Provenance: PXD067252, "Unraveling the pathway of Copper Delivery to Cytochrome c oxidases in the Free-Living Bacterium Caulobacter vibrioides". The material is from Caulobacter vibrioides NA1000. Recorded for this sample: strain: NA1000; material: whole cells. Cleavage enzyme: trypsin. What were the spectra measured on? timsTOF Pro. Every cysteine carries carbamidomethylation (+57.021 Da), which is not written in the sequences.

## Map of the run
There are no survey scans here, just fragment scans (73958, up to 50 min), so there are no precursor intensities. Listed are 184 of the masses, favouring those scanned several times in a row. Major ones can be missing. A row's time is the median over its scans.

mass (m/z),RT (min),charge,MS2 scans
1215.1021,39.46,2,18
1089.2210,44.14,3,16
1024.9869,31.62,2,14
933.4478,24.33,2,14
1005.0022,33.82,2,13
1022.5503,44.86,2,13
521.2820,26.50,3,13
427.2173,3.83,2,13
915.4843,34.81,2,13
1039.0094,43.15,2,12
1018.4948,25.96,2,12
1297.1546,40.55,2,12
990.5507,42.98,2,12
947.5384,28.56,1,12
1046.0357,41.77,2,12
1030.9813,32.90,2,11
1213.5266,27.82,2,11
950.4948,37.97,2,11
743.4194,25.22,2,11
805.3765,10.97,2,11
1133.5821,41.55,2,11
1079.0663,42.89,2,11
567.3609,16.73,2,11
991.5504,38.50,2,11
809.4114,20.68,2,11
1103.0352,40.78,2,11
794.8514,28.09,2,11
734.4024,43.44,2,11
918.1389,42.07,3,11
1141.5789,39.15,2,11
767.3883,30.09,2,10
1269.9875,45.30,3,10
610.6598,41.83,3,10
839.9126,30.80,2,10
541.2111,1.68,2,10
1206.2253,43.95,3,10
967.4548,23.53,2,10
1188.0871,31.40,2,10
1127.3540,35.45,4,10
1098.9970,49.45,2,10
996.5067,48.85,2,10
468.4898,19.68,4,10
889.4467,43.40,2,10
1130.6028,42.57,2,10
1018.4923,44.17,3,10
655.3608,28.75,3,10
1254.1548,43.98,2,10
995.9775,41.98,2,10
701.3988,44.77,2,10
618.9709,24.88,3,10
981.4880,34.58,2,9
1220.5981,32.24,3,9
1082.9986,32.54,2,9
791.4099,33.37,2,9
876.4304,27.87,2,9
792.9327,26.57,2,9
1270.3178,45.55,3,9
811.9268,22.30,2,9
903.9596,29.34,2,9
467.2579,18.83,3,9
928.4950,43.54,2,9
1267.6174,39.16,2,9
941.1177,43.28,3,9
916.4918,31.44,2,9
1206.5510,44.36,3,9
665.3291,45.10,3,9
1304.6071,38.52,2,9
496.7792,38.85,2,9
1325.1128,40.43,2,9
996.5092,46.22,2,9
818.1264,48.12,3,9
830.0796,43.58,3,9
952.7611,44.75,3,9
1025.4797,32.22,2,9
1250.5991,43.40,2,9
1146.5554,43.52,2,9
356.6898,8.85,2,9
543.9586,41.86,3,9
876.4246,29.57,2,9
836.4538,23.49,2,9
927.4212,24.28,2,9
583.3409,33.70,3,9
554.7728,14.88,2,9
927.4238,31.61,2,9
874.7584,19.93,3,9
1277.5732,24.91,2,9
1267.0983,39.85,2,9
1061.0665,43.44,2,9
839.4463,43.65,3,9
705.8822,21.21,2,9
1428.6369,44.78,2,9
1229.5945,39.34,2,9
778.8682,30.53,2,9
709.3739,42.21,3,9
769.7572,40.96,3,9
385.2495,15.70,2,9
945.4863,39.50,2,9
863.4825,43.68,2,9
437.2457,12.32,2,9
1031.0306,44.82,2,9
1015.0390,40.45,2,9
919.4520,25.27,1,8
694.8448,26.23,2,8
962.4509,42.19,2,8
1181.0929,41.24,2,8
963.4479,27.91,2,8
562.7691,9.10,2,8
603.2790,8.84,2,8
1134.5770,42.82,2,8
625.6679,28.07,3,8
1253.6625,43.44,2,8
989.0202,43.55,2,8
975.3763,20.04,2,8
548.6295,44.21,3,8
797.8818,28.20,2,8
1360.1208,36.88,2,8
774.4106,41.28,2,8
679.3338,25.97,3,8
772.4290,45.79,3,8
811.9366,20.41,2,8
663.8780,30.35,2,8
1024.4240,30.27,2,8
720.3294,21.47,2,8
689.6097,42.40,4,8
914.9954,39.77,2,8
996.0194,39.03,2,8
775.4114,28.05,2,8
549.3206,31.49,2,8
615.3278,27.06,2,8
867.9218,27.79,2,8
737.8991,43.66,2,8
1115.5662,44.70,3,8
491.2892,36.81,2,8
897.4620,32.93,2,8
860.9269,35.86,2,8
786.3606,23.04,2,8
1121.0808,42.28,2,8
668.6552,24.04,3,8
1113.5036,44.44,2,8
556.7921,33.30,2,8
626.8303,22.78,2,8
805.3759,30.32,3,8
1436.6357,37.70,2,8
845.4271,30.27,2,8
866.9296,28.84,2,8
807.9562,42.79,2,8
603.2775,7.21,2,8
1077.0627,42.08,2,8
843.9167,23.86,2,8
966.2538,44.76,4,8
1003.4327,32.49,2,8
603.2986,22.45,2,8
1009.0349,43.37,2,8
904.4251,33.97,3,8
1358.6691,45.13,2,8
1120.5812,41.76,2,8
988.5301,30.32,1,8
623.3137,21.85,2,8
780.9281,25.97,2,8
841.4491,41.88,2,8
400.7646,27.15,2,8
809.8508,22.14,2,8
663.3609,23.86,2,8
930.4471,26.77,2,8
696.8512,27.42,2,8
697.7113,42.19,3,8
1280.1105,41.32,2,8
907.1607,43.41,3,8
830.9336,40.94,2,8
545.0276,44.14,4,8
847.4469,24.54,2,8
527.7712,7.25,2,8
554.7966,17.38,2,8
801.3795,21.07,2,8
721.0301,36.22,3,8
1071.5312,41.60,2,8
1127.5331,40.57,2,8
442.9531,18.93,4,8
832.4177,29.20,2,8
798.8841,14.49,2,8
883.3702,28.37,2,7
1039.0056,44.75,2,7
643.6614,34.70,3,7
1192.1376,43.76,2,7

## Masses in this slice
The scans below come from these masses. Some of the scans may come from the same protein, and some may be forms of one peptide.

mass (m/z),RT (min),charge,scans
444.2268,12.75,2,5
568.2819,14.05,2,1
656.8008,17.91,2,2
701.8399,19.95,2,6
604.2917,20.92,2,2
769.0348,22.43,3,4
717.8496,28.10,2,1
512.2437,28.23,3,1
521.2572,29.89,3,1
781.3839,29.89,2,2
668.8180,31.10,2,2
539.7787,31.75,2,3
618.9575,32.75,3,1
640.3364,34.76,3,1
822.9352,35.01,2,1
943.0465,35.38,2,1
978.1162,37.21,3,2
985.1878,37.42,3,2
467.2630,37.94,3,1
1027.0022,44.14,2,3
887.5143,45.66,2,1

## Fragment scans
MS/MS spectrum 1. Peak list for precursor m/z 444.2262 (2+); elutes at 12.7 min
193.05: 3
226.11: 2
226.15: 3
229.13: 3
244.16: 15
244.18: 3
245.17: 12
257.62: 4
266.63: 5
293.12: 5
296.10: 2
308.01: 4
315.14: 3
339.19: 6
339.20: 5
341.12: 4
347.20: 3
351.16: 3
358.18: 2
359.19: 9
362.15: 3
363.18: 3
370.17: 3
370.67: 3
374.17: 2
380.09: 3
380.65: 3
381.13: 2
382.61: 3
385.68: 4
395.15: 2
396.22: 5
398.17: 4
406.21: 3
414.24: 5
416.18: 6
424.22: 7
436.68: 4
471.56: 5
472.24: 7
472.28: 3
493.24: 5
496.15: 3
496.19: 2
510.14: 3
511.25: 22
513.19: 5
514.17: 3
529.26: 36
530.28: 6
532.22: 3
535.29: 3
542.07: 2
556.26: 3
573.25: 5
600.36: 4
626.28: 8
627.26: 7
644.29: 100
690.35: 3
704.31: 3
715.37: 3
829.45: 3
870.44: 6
Matched peaks:
- 226.15: y2-18
- 359.19: y3
- 398.17: b4-18
- 416.18: b4
- 472.24: int. DKLD
- 472.28: y4
- 511.25: b5-18
- 529.26: b5
- 600.36: y5
- 626.28: b6-18
- 627.26: b6-17
- 644.29: b6
Ranked matches:
1. DGDKLDPK (confidence 0.99)
From: Peptidase, M14 family (CCNA_00313, A0A0H3C5L8)

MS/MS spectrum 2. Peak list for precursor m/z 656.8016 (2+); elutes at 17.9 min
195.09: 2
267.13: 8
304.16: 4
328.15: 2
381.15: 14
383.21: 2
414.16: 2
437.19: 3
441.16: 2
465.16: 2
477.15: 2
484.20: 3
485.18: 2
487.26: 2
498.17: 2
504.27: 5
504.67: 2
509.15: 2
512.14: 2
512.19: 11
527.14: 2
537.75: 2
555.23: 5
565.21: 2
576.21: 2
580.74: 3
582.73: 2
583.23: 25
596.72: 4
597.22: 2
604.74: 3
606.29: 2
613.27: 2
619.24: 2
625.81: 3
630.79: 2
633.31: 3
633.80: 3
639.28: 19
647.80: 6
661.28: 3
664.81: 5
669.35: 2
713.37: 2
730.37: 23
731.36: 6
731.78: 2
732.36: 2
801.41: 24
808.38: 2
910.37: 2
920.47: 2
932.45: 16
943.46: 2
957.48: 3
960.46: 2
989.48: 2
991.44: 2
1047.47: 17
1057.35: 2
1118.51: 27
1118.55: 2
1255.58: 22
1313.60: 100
Matched peaks:
- 195.09: b2
- 304.16: y2
- 328.15: int. PET
- 381.15: b4
- 484.20: a5
- 504.27: y4
- 512.19: b5
- 555.23: a6
- 565.21: b6-18
- 583.23: b6
- 633.31: y5
- 647.80: p-18^2
- 730.37: y6
- 801.41: y7
- 910.37: b9
- 932.45: y8
- 991.44: b10-18
- 1047.47: y9
- 1118.51: y10
- 1255.58: y11
Ranked matches:
1. GHADMAPETVER (confidence 0.99)
From: PurR-family transcriptional regulator (CCNA_00609, A0A0H3C549)

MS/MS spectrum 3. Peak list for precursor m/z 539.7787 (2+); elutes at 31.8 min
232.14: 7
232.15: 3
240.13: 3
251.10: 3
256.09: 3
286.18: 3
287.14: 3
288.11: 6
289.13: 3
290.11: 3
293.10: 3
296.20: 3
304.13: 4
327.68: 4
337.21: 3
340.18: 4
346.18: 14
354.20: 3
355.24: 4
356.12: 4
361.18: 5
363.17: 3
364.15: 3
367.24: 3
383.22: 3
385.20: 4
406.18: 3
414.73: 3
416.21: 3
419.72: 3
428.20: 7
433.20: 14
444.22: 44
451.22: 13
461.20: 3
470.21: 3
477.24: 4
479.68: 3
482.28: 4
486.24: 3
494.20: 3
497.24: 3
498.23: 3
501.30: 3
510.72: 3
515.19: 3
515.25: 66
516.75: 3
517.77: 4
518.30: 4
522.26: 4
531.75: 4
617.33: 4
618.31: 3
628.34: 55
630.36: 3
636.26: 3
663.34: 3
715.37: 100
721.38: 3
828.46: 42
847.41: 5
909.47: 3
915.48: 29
Matched peaks:
- 232.14: y2
- 251.10: b2
- 346.18: b3-18
- 414.73: y8^2
- 433.20: b4-18
- 444.22: y4
- 451.22: b4
- 497.24: y5-18
- 498.23: y5-17
- 515.25: y5
- 617.33: b6-18
- 628.34: y6
- 715.37: y7
- 828.46: y8
- 847.41: b8
- 915.48: y9
Ranked matches:
1. YSLSLAPDGR (confidence 0.99)
From: Uncharacterized protein (CCNA_00420, A0A0H3C3P2)

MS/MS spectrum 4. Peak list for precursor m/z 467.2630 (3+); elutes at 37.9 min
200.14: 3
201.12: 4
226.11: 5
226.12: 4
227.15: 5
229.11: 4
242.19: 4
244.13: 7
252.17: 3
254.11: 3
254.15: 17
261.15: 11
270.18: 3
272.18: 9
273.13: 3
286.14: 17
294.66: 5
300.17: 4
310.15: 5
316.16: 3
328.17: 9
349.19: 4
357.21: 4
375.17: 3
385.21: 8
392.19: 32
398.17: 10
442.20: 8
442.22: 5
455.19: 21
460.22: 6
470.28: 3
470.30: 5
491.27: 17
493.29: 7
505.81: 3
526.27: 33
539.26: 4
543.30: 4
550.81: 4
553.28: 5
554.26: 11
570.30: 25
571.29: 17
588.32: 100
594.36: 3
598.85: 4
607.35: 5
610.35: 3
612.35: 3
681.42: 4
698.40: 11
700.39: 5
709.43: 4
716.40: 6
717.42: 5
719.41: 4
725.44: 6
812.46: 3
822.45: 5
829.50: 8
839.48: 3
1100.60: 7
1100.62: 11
Matched peaks:
- 201.12: int. LD-28
- 229.11: int. LD
- 242.19: int. LK
- 244.13: y2-17
- 261.15: y2
- 270.18: int. GVL
- 272.18: a2
- 286.14: int. LDG
- 294.66: y5^2
- 300.17: b2
- 328.17: int. PVM
- 375.17: y3-17
- 385.21: int. LDGV
- 392.19: y3
- 491.27: y4
- 493.29: y9^2
- 550.81: y10^2
- 553.28: b5-18
- 571.29: b5
- 588.32: y5
- 598.85: y11-17^2
- 607.35: y11^2
- 700.39: p^2
- 716.40: y6
- 812.46: b7
- 829.50: y7
- 1100.60: y10
Ranked matches:
1. WLDGVLKPVMNK (confidence 0.99)
From: Peptidase, M14 family (CCNA_00313, A0A0H3C5L8)

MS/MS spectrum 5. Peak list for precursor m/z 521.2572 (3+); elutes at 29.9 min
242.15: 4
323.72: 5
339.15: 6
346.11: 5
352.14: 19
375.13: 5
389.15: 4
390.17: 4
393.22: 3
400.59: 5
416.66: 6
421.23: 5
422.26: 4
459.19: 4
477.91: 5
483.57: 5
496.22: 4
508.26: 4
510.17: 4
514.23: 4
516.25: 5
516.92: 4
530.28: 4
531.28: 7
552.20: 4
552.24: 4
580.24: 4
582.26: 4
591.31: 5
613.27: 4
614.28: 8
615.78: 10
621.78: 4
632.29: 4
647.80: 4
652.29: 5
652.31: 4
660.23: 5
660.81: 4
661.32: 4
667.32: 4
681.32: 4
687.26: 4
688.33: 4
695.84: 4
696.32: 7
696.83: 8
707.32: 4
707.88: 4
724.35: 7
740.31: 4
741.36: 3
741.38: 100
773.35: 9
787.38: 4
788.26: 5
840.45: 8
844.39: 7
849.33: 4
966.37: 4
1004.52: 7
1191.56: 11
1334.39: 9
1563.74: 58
Matched peaks:
- 242.15: b3
- 389.15: int. AEMG
- 393.22: y3
- 530.28: y4
- 652.29: y11-17^2
- 660.81: y11^2
- 696.32: y12^2
- 724.35: y6-17
- 741.38: y6
- 840.45: y7
- 1191.56: y10
Ranked matches:
1. VAAEMGYVPNHFAR (confidence 0.99)
From: PurR-family transcriptional regulator (CCNA_00609, A0A0H3C549)

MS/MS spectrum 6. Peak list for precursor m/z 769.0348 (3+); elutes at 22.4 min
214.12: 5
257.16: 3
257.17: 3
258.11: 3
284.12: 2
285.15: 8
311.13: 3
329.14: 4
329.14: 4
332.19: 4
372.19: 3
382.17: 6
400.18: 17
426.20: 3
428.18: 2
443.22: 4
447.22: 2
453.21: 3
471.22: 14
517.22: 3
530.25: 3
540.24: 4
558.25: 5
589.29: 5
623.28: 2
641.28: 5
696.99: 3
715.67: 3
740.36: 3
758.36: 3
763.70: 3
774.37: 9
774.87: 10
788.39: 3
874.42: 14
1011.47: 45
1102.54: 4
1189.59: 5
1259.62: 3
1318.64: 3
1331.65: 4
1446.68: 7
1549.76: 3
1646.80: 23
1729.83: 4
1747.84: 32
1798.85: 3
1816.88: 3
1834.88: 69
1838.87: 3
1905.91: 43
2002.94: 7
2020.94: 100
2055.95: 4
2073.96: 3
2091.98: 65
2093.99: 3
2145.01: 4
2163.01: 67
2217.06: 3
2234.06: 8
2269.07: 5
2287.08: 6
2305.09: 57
Matched peaks:
- 214.12: b3
- 257.16: a4
- 258.11: int. AAD
- 285.15: b4
- 329.14: int. AAAD
- 332.19: y3
- 372.19: a5
- 382.17: b5-18
- 400.18: b5
- 443.22: a6
- 447.22: y4
- 453.21: b6-18
- 471.22: b6
- 540.24: b7-18
- 558.25: b7
- 589.29: y6
- 641.28: b8-18
- 740.36: b9-18
- 758.36: b9
- 774.37: y16^2
- 774.87: y16^2 iso1
- 788.39: y8
- 874.42: y18^2
- 1102.54: y11
- 1189.59: y12
- 1331.65: y14
- 1446.68: y15
- 1646.80: y17
- 1729.83: y18-18
- 1747.84: y18
- 1816.88: y19-18
- 1834.88: y19
- 1905.91: y20
- 2002.94: y21-18
- 2020.94: y21
- 2073.96: y22-18
- 2091.98: y22
- 2145.01: y23-18
- 2163.01: y23
- 2234.06: y24
- 2305.09: p
Ranked matches:
1. AAAADASTVTDAASAKDQAAADANK (confidence 0.99)
From: Lipoprotein (CCNA_03938, A0A0H3IXN5)

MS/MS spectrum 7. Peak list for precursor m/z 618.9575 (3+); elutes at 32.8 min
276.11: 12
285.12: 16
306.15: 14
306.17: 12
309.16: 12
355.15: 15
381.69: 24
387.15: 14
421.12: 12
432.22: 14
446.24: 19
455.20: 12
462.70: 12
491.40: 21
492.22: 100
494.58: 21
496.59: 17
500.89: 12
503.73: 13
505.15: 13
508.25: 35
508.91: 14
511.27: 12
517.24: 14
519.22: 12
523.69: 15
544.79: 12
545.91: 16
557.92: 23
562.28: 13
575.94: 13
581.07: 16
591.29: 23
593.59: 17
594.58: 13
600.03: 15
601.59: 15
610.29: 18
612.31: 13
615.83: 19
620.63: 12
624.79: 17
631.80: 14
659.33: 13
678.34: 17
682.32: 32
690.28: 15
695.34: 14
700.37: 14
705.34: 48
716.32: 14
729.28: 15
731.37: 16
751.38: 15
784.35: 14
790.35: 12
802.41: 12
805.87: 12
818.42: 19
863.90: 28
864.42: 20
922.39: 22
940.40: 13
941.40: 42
Matched peaks:
- 306.15: y2
- 492.22: y4
- 519.22: b11^2
- 591.29: y5
- 682.32: b14^2
- 705.34: y6
- 818.42: y7
- 863.90: y16^2
- 922.39: b10-18
- 940.40: b10
Ranked matches:
1. GACDLHATGGPLNVADMR (confidence 0.90)
From: Oxidoreductase, GMC family (CCNA_00994, A0A0H3C6W7)

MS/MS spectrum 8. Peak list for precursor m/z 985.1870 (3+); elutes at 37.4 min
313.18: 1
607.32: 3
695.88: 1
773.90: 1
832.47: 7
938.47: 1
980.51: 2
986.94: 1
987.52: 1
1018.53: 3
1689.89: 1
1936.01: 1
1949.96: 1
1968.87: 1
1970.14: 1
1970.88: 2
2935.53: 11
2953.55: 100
Matched peaks:
- 607.32: y5
- 773.90: y14^2
- 832.47: y7
- 980.51: b10-17
- 1018.53: y9
- 1689.89: b17
- 1936.01: b19
- 2953.55: p
Ranked matches:
1. QAIAADSALRPAEIPANFVADPKPAYTR (confidence 0.60)
2. another sequence or form (confidence 0.40)
From: Peptidase, M14 family (CCNA_00313, A0A0H3C5L8), if the peptide is right

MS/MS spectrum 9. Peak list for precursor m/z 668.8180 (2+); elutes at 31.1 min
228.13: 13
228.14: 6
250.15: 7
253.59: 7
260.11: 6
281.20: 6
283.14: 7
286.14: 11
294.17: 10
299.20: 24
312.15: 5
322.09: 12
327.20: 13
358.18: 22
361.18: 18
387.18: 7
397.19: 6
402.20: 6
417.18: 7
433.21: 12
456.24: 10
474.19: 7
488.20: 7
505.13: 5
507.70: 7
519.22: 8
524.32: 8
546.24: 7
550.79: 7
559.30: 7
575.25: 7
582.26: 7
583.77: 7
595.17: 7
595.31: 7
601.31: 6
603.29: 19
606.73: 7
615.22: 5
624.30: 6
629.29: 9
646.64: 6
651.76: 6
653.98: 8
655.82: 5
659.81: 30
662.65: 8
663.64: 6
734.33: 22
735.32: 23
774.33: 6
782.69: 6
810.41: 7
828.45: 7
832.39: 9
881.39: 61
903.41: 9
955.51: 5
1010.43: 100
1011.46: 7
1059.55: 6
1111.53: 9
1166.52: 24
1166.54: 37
Matched peaks:
- 228.13: b3
- 260.11: int. MQ
- 286.14: int. GVE
- 327.20: b4
- 361.18: y3
- 433.21: int. GVEF
- 456.24: b5
- 546.24: y9-18^2
- 575.25: y10-17^2
- 583.77: y10^2
- 603.29: y5
- 624.30: y11-18^2
- 659.81: p-18^2
- 734.33: y6
- 881.39: y7
- 1010.43: y8
- 1166.52: y10
Ranked matches:
1. AVGVEFMQNGER (confidence 0.99)
From: Oxidoreductase, GMC family (CCNA_00994, A0A0H3C6W7)

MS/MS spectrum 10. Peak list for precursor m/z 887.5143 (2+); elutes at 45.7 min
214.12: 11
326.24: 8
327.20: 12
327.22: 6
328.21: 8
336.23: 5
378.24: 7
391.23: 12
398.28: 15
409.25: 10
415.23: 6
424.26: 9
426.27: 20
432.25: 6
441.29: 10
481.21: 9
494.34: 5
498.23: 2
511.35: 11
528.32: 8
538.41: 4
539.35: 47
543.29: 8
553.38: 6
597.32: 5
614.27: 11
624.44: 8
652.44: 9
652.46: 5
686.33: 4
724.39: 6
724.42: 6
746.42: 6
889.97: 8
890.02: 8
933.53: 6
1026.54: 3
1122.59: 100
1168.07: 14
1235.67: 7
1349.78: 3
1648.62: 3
Matched peaks:
- 214.12: b2
- 326.24: int. LVL
- 327.20: b3
- 409.25: b4-17
- 426.27: b4
- 481.21: y4-17
- 498.23: y4
- 539.35: b5
- 624.44: a6
- 652.44: b6
- 724.42: y13^2
- 1122.59: y10
- 1235.67: y11
Ranked matches:
1. VNLVLIPILSVDGHER (confidence 0.90)
From: Peptidase, M14 family (CCNA_00313, A0A0H3C5L8)

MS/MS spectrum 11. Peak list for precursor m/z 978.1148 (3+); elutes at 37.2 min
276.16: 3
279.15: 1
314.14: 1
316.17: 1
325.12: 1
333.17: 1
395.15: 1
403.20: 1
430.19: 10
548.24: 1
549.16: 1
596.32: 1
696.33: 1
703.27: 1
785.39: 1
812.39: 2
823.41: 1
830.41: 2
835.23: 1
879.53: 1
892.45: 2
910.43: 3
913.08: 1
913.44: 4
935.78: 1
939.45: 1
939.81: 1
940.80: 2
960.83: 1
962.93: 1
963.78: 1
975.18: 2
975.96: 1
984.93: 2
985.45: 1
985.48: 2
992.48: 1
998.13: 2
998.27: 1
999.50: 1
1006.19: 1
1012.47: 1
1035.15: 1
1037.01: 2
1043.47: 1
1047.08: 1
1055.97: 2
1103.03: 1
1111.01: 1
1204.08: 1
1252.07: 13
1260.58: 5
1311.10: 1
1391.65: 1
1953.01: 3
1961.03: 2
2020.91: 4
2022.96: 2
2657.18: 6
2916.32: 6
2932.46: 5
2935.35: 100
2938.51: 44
Matched peaks:
- 276.16: y2
- 403.20: y7-18^2
- 430.19: b4
- 812.39: b7
- 823.41: y7
- 910.43: y8
- 913.44: b8
- 992.48: b9-18
- 1252.07: y22^2
- 1260.58: y11
- 2657.18: b24
Ranked matches:
1. DKADPWVTPFEADAEHNVSPTYADTR (confidence 0.90)
From: Peptidase, M14 family (CCNA_00313, A0A0H3C5L8)

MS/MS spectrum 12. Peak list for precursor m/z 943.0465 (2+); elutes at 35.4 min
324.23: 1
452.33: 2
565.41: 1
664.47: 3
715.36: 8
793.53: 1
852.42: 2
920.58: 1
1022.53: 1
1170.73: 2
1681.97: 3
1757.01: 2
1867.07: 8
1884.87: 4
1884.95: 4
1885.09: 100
Matched peaks:
- 452.33: b4
- 565.41: b5
- 664.47: b6
- 715.36: y7
- 852.42: y8
- 920.58: b9
- 1022.53: y10
- 1170.73: b11
- 1681.97: b16
- 1757.01: y17
- 1885.09: p
Ranked matches:
1. KPLLLVQAGIHPGEIDGK (confidence 0.99)
From: Peptidase, M14 family (CCNA_00313, A0A0H3C5L8)

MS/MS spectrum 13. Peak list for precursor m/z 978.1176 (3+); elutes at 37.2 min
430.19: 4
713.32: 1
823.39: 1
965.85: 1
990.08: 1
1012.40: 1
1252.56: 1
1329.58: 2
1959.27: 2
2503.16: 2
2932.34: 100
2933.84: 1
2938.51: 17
Matched peaks:
- 430.19: b4
- 713.32: b6
- 823.39: y7
- 2503.16: y22
- 2932.34: p
Ranked matches:
1. DKADPWVTPFEADAEHNVSPTYADTR (confidence 0.60)
2. another sequence or form (confidence 0.40)
From: Peptidase, M14 family (CCNA_00313, A0A0H3C5L8), if the peptide is right

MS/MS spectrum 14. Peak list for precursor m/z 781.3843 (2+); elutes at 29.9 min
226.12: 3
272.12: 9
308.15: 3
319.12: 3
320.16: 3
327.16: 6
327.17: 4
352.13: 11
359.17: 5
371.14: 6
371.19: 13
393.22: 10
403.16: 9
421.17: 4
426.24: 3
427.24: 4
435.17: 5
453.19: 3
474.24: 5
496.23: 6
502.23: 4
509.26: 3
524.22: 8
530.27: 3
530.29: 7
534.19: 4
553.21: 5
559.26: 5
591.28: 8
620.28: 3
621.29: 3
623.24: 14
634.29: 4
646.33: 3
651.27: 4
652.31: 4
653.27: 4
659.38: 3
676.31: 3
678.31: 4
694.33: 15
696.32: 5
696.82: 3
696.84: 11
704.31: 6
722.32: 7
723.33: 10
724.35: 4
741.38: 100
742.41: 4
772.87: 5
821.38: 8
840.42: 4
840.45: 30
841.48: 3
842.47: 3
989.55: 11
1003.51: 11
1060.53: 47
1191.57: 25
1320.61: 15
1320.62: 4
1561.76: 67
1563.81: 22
Same neutral mass as scan 5, at another charge and at about the same time. Shared peaks include scan 5's y3, y4, y6, y7, y10 and y12^2.
Matched peaks:
- 272.12: int. AAE
- 320.16: int. GYV
- 352.13: int. MGY
- 371.19: b4
- 393.22: y3
- 403.16: int. AAEM
- 474.24: a5
- 496.23: int. PNHF
- 502.23: b5
- 530.29: y4
- 559.26: b6
- 694.33: b13^2
- 696.32: y12^2
- 704.31: b7-18
- 722.32: b7
- 723.33: y13-17^2
- 724.35: y6-17
- 741.38: y6
- 772.87: p-17^2
- 821.38: b8
- 840.45: y7
- 1003.51: y8
- 1060.53: y9
- 1191.57: y10
- 1320.62: y11
- 1561.76: p
Ranked matches:
1. VAAEMGYVPNHFAR (confidence 0.99)
From: PurR-family transcriptional regulator (CCNA_00609, A0A0H3C549)

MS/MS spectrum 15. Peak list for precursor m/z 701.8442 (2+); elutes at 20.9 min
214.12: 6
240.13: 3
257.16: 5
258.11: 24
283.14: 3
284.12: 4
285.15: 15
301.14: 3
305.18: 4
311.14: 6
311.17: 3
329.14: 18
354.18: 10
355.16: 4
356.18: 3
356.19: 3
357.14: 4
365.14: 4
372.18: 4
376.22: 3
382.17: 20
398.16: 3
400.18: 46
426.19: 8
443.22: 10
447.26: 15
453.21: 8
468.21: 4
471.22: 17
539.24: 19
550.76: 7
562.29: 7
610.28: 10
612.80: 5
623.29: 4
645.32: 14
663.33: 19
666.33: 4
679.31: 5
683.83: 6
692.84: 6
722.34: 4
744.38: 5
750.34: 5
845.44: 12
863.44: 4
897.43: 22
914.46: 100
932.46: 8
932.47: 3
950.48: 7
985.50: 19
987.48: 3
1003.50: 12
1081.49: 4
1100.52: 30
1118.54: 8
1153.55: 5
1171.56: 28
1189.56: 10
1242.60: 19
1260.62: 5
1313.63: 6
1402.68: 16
Matched peaks: no ion series assigned
Ranked matches: unassigned

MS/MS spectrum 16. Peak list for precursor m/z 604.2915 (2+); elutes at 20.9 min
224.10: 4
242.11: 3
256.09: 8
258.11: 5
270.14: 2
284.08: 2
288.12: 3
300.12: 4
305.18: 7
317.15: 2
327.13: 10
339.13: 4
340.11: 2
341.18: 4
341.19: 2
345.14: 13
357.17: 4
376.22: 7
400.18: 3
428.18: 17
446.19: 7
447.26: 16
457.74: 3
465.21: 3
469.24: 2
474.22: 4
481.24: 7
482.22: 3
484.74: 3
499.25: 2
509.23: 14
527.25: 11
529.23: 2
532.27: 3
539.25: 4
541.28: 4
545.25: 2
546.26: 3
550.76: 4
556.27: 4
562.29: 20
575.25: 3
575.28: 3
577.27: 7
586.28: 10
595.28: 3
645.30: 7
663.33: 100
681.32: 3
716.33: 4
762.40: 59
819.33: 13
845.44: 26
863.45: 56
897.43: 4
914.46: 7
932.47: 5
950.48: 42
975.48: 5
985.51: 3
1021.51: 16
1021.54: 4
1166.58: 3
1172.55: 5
Matched peaks:
- 258.11: b3
- 288.12: int. TDA
- 305.18: y3
- 317.15: a4
- 327.13: b4-18
- 345.14: b4
- 376.22: y4
- 428.18: b5-18
- 446.19: b5
- 447.26: y5
- 527.25: b6-18
- 545.25: b6
- 562.29: y6
- 595.28: p-18^2
- 663.33: y7
- 762.40: y8
- 845.44: y9-18
- 863.45: y9
- 932.47: y10-18
- 950.48: y10
- 1021.51: y11
Ranked matches:
1. ADASTVTDAASAK (confidence 0.99)
From: Lipoprotein (CCNA_03938, A0A0H3IXN5)

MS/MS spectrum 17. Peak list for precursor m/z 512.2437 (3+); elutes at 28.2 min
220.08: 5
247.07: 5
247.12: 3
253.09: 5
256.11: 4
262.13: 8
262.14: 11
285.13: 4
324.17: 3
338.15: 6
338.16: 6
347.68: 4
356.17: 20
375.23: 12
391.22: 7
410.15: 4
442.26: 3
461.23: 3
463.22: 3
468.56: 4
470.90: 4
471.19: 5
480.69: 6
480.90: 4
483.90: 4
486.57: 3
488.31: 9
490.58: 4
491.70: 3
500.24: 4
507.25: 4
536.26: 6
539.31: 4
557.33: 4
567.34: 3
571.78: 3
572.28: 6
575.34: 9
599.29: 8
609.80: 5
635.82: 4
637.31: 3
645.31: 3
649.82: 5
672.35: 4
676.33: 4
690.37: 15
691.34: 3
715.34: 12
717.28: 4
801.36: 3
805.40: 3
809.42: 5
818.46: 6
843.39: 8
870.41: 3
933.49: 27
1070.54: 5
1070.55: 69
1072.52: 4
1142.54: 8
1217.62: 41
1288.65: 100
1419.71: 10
Matched peaks:
- 247.07: b2
- 253.09: int. HD
- 262.14: y2
- 285.13: int. FH
- 356.17: int. AFH
- 375.23: y3
- 480.69: b8^2
- 488.31: y4
- 557.33: y5-18
- 575.34: y5
- 635.82: y11-18^2
- 637.31: b11^2
- 672.35: y6-18
- 690.37: y6
- 717.28: b6
- 818.46: y7
- 933.49: y8
- 1070.55: y9
- 1217.62: y10
- 1288.65: y11
- 1419.71: y12
Ranked matches:
1. DMAFHDKDSLLDK (confidence 0.99)
From: Peptidase, M14 family (CCNA_00313, A0A0H3C5L8)

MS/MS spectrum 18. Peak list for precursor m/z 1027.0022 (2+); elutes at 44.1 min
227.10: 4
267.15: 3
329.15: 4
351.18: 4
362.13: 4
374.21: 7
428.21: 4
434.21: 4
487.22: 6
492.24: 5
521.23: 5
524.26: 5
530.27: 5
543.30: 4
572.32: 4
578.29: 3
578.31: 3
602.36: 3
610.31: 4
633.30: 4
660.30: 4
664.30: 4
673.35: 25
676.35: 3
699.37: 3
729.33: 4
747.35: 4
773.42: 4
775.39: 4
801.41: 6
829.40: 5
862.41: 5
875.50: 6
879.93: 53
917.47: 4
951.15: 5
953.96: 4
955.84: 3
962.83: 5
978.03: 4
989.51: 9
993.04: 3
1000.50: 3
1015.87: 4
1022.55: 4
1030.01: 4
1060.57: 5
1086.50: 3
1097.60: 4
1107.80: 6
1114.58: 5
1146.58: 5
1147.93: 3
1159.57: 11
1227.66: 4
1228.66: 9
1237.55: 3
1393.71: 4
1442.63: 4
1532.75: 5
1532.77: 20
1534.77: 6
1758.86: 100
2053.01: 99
Matched peaks:
- 227.10: int. PE
- 267.15: a2
- 374.21: int. PYI
- 434.21: y4
- 521.23: b4
- 633.30: int. PYICV
- 673.35: y7
- 801.41: y8
- 879.93: y16^2
- 1159.57: y11
- 1532.77: y14
- 1758.86: y16
- 2053.01: p
Ranked matches:
1. FFPEPYICVVQPAAAMGR (confidence 0.90)
From: PurR-family transcriptional regulator (CCNA_00609, A0A0H3C549)

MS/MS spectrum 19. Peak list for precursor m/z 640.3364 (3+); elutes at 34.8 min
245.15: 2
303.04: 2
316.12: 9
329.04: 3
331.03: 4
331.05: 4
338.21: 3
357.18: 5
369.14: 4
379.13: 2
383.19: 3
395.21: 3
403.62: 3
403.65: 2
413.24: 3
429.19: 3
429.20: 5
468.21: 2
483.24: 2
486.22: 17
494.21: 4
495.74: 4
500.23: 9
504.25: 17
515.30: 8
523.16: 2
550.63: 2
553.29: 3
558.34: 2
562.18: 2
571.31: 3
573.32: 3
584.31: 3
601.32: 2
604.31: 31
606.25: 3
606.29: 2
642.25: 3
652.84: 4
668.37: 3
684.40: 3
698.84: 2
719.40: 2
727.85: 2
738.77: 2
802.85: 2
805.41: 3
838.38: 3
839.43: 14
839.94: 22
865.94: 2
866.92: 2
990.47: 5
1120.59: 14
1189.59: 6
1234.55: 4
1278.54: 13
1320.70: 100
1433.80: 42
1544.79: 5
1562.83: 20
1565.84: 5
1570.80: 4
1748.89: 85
Matched peaks:
- 316.12: int. ADE
- 357.18: b4
- 429.20: int. ADEI
- 468.21: b5-18
- 486.22: b5
- 495.74: y8-17^2
- 504.25: y8^2
- 515.30: y4
- 604.31: y10^2
- 839.43: y14^2
- 839.94: y14^2 iso1
- 865.94: y15-18^2
- 990.47: y8-17
- 1120.59: y9
- 1320.70: y11
- 1433.80: y12
- 1562.83: y13
- 1748.89: y15
Ranked matches:
1. AVADEILSLPEHERPSR (confidence 0.99)
From: Phosphoglycerate mutase (CCNA_02044, A0A0H3CAZ1)

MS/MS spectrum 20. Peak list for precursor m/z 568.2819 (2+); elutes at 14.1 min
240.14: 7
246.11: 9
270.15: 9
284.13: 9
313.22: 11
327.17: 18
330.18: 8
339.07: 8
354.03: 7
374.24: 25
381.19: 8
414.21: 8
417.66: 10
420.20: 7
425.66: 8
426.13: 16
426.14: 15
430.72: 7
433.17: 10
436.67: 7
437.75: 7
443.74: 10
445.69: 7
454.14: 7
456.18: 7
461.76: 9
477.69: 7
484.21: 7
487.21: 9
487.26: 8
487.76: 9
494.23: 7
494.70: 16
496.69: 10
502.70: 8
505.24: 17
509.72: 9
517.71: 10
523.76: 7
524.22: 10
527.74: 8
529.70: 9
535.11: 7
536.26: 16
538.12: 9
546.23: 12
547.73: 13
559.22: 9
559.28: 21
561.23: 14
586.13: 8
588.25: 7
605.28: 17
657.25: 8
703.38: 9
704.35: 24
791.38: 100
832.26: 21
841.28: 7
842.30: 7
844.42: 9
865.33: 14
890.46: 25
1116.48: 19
Matched peaks:
- 246.11: b3
- 327.17: b4-18
- 559.28: p-18^2
- 588.25: y5-17
- 605.28: y5
- 704.35: y6
- 791.38: y7
- 890.46: y8
Ranked matches:
1. SGTVSVNEQSK (confidence 0.90)
From: Oxidoreductase, GMC family (CCNA_00994, A0A0H3C6W7)

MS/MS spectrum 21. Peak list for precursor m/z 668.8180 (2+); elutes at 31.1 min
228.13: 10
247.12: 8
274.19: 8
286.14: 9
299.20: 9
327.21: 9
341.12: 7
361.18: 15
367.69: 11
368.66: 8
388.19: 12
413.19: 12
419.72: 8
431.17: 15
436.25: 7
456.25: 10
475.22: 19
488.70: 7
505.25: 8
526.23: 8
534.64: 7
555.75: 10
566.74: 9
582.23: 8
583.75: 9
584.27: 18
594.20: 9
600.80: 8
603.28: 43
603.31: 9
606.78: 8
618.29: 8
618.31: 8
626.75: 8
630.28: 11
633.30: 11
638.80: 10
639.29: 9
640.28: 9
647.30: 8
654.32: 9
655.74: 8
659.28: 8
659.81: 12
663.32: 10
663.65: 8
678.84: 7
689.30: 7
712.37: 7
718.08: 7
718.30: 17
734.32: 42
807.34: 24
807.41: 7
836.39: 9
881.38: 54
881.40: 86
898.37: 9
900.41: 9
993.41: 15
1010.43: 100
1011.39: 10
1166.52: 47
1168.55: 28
Same precursor as scan 9 and at about the same time. The peaks in common include scan 9's b4, b5, y3, y5, y6, y7, y8 and y10.
Matched peaks:
- 228.13: b3
- 286.14: int. GVE
- 327.21: b4
- 361.18: y3
- 431.17: int. MQNG
- 456.25: b5
- 475.22: y4
- 603.28: y5
- 603.31: b6
- 633.30: y11^2
- 659.81: p-18^2
- 734.32: y6
- 881.40: y7
- 993.41: y8-17
- 1010.43: y8
- 1166.52: y10
Ranked matches:
1. AVGVEFMQNGER (confidence 0.99)
From: Oxidoreductase, GMC family (CCNA_00994, A0A0H3C6W7)

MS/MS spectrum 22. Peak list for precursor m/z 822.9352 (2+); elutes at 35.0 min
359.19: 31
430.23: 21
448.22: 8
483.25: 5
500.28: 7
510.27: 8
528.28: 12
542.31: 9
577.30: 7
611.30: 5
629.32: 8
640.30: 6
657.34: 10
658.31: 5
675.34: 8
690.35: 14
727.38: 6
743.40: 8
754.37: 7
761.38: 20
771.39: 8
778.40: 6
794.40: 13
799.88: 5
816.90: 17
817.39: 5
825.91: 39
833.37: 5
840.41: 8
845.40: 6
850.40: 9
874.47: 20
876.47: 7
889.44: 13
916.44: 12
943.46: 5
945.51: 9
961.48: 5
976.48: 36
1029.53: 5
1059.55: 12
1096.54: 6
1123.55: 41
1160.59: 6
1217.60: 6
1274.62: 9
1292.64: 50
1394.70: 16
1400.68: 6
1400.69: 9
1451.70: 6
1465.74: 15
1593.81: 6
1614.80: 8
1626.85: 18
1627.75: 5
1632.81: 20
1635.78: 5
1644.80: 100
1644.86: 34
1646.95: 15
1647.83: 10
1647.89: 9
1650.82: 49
Matched peaks:
- 577.30: y5
- 743.40: a8
- 754.37: b8-17
- 771.39: b8
- 874.47: y8
- 945.51: y9
- 1059.55: y10
- 1160.59: y11
- 1400.68: y14-18
- 1644.86: p
Ranked matches:
1. LISGNTNAPSIMIGEK (confidence 0.90)
From: Oxidoreductase, GMC family (CCNA_00994, A0A0H3C6W7)

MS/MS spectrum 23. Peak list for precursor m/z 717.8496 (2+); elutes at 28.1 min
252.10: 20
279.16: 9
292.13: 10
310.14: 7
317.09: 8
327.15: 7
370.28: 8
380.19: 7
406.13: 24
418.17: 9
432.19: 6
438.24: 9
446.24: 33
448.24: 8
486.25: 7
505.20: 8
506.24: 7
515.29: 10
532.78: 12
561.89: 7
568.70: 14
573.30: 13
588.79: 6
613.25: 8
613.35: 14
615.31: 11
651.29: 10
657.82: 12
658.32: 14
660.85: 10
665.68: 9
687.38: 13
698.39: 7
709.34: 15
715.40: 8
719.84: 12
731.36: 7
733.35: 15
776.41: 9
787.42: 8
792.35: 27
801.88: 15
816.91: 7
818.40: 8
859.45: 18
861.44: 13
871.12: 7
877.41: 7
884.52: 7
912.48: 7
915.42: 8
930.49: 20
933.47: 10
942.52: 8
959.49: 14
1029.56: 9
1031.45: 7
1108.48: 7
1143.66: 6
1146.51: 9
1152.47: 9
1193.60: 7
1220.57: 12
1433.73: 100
Matched peaks:
- 317.09: b3-18
- 406.13: b4
- 446.24: y4
- 505.20: b5
- 515.29: y9^2
- 709.34: p-17^2
- 859.45: y7
- 930.49: y8
- 1029.56: y9
Ranked matches:
1. CSSAVAYLHPAMK (confidence 0.90)
From: Oxidoreductase, GMC family (CCNA_00994, A0A0H3C6W7)

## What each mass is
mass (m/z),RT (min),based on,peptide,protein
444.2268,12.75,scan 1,DGDKLDPK,"Peptidase, M14 family (A0A0H3C5L8)"
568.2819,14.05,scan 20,SGTVSVNEQSK,"Oxidoreductase, GMC family (A0A0H3C6W7)"
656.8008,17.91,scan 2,GHADMAPETVER,PurR-family transcriptional regulator (A0A0H3C549)
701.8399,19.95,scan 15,unlabelled,-
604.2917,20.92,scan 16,ADASTVTDAASAK,Lipoprotein (A0A0H3IXN5)
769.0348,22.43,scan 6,AAAADASTVTDAASAKDQAAADANK,Lipoprotein (A0A0H3IXN5)
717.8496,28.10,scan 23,CSSAVAYLHPAMK,"Oxidoreductase, GMC family (A0A0H3C6W7)"
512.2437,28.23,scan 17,DMAFHDKDSLLDK,"Peptidase, M14 family (A0A0H3C5L8)"
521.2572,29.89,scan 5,VAAEMGYVPNHFAR,PurR-family transcriptional regulator (A0A0H3C549)
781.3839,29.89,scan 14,VAAEMGYVPNHFAR,PurR-family transcriptional regulator (A0A0H3C549)
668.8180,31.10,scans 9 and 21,AVGVEFMQNGER,"Oxidoreductase, GMC family (A0A0H3C6W7)"
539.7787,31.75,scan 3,YSLSLAPDGR,Uncharacterized protein (A0A0H3C3P2)
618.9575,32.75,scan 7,GACDLHATGGPLNVADMR,"Oxidoreductase, GMC family (A0A0H3C6W7)"
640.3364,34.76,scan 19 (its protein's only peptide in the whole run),AVADEILSLPEHERPSR,Phosphoglycerate mutase (A0A0H3CAZ1) (rests on one peptide)
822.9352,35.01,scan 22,LISGNTNAPSIMIGEK,"Oxidoreductase, GMC family (A0A0H3C6W7)"
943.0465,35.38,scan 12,KPLLLVQAGIHPGEIDGK,"Peptidase, M14 family (A0A0H3C5L8)"
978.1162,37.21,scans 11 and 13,DKADPWVTPFEADAEHNVSPTYADTR,"Peptidase, M14 family (A0A0H3C5L8)"
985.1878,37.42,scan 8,QAIAADSALRPAEIPANFVADPKPAYTR (uncertain),"Peptidase, M14 family (A0A0H3C5L8), if the peptide is right"
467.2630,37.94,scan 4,WLDGVLKPVMNK,"Peptidase, M14 family (A0A0H3C5L8)"
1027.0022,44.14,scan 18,FFPEPYICVVQPAAAMGR,PurR-family transcriptional regulator (A0A0H3C549)
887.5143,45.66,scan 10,VNLVLIPILSVDGHER,"Peptidase, M14 family (A0A0H3C5L8)"

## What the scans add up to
- Scans 1, 4, 10, 11, 12 and 17: 6 peptides of Peptidase, M14 family (CCNA_00313, A0A0H3C5L8). These scans cover residues 50-75, 110-135, 144-172 and 260-271 of its 609 residues. Scans 8 and 13 may belong here too.
- Scans 2, 5, 14 and 18: 3 peptides of PurR-family transcriptional regulator (CCNA_00609, A0A0H3C549). These scans cover residues 31-42, 46-59 and 292-309 of its 348 residues.
- Scans 6 and 16: 2 peptides of Lipoprotein (CCNA_03938, A0A0H3IXN5). These scans cover residues 39-63 of its 108 residues.
- Scans 7, 9, 20, 21, 22 and 23: 5 peptides of Oxidoreductase, GMC family (CCNA_00994, A0A0H3C6W7). These scans cover residues 145-162, 207-219, 241-252, 317-327 and 525-540 of its 555 residues.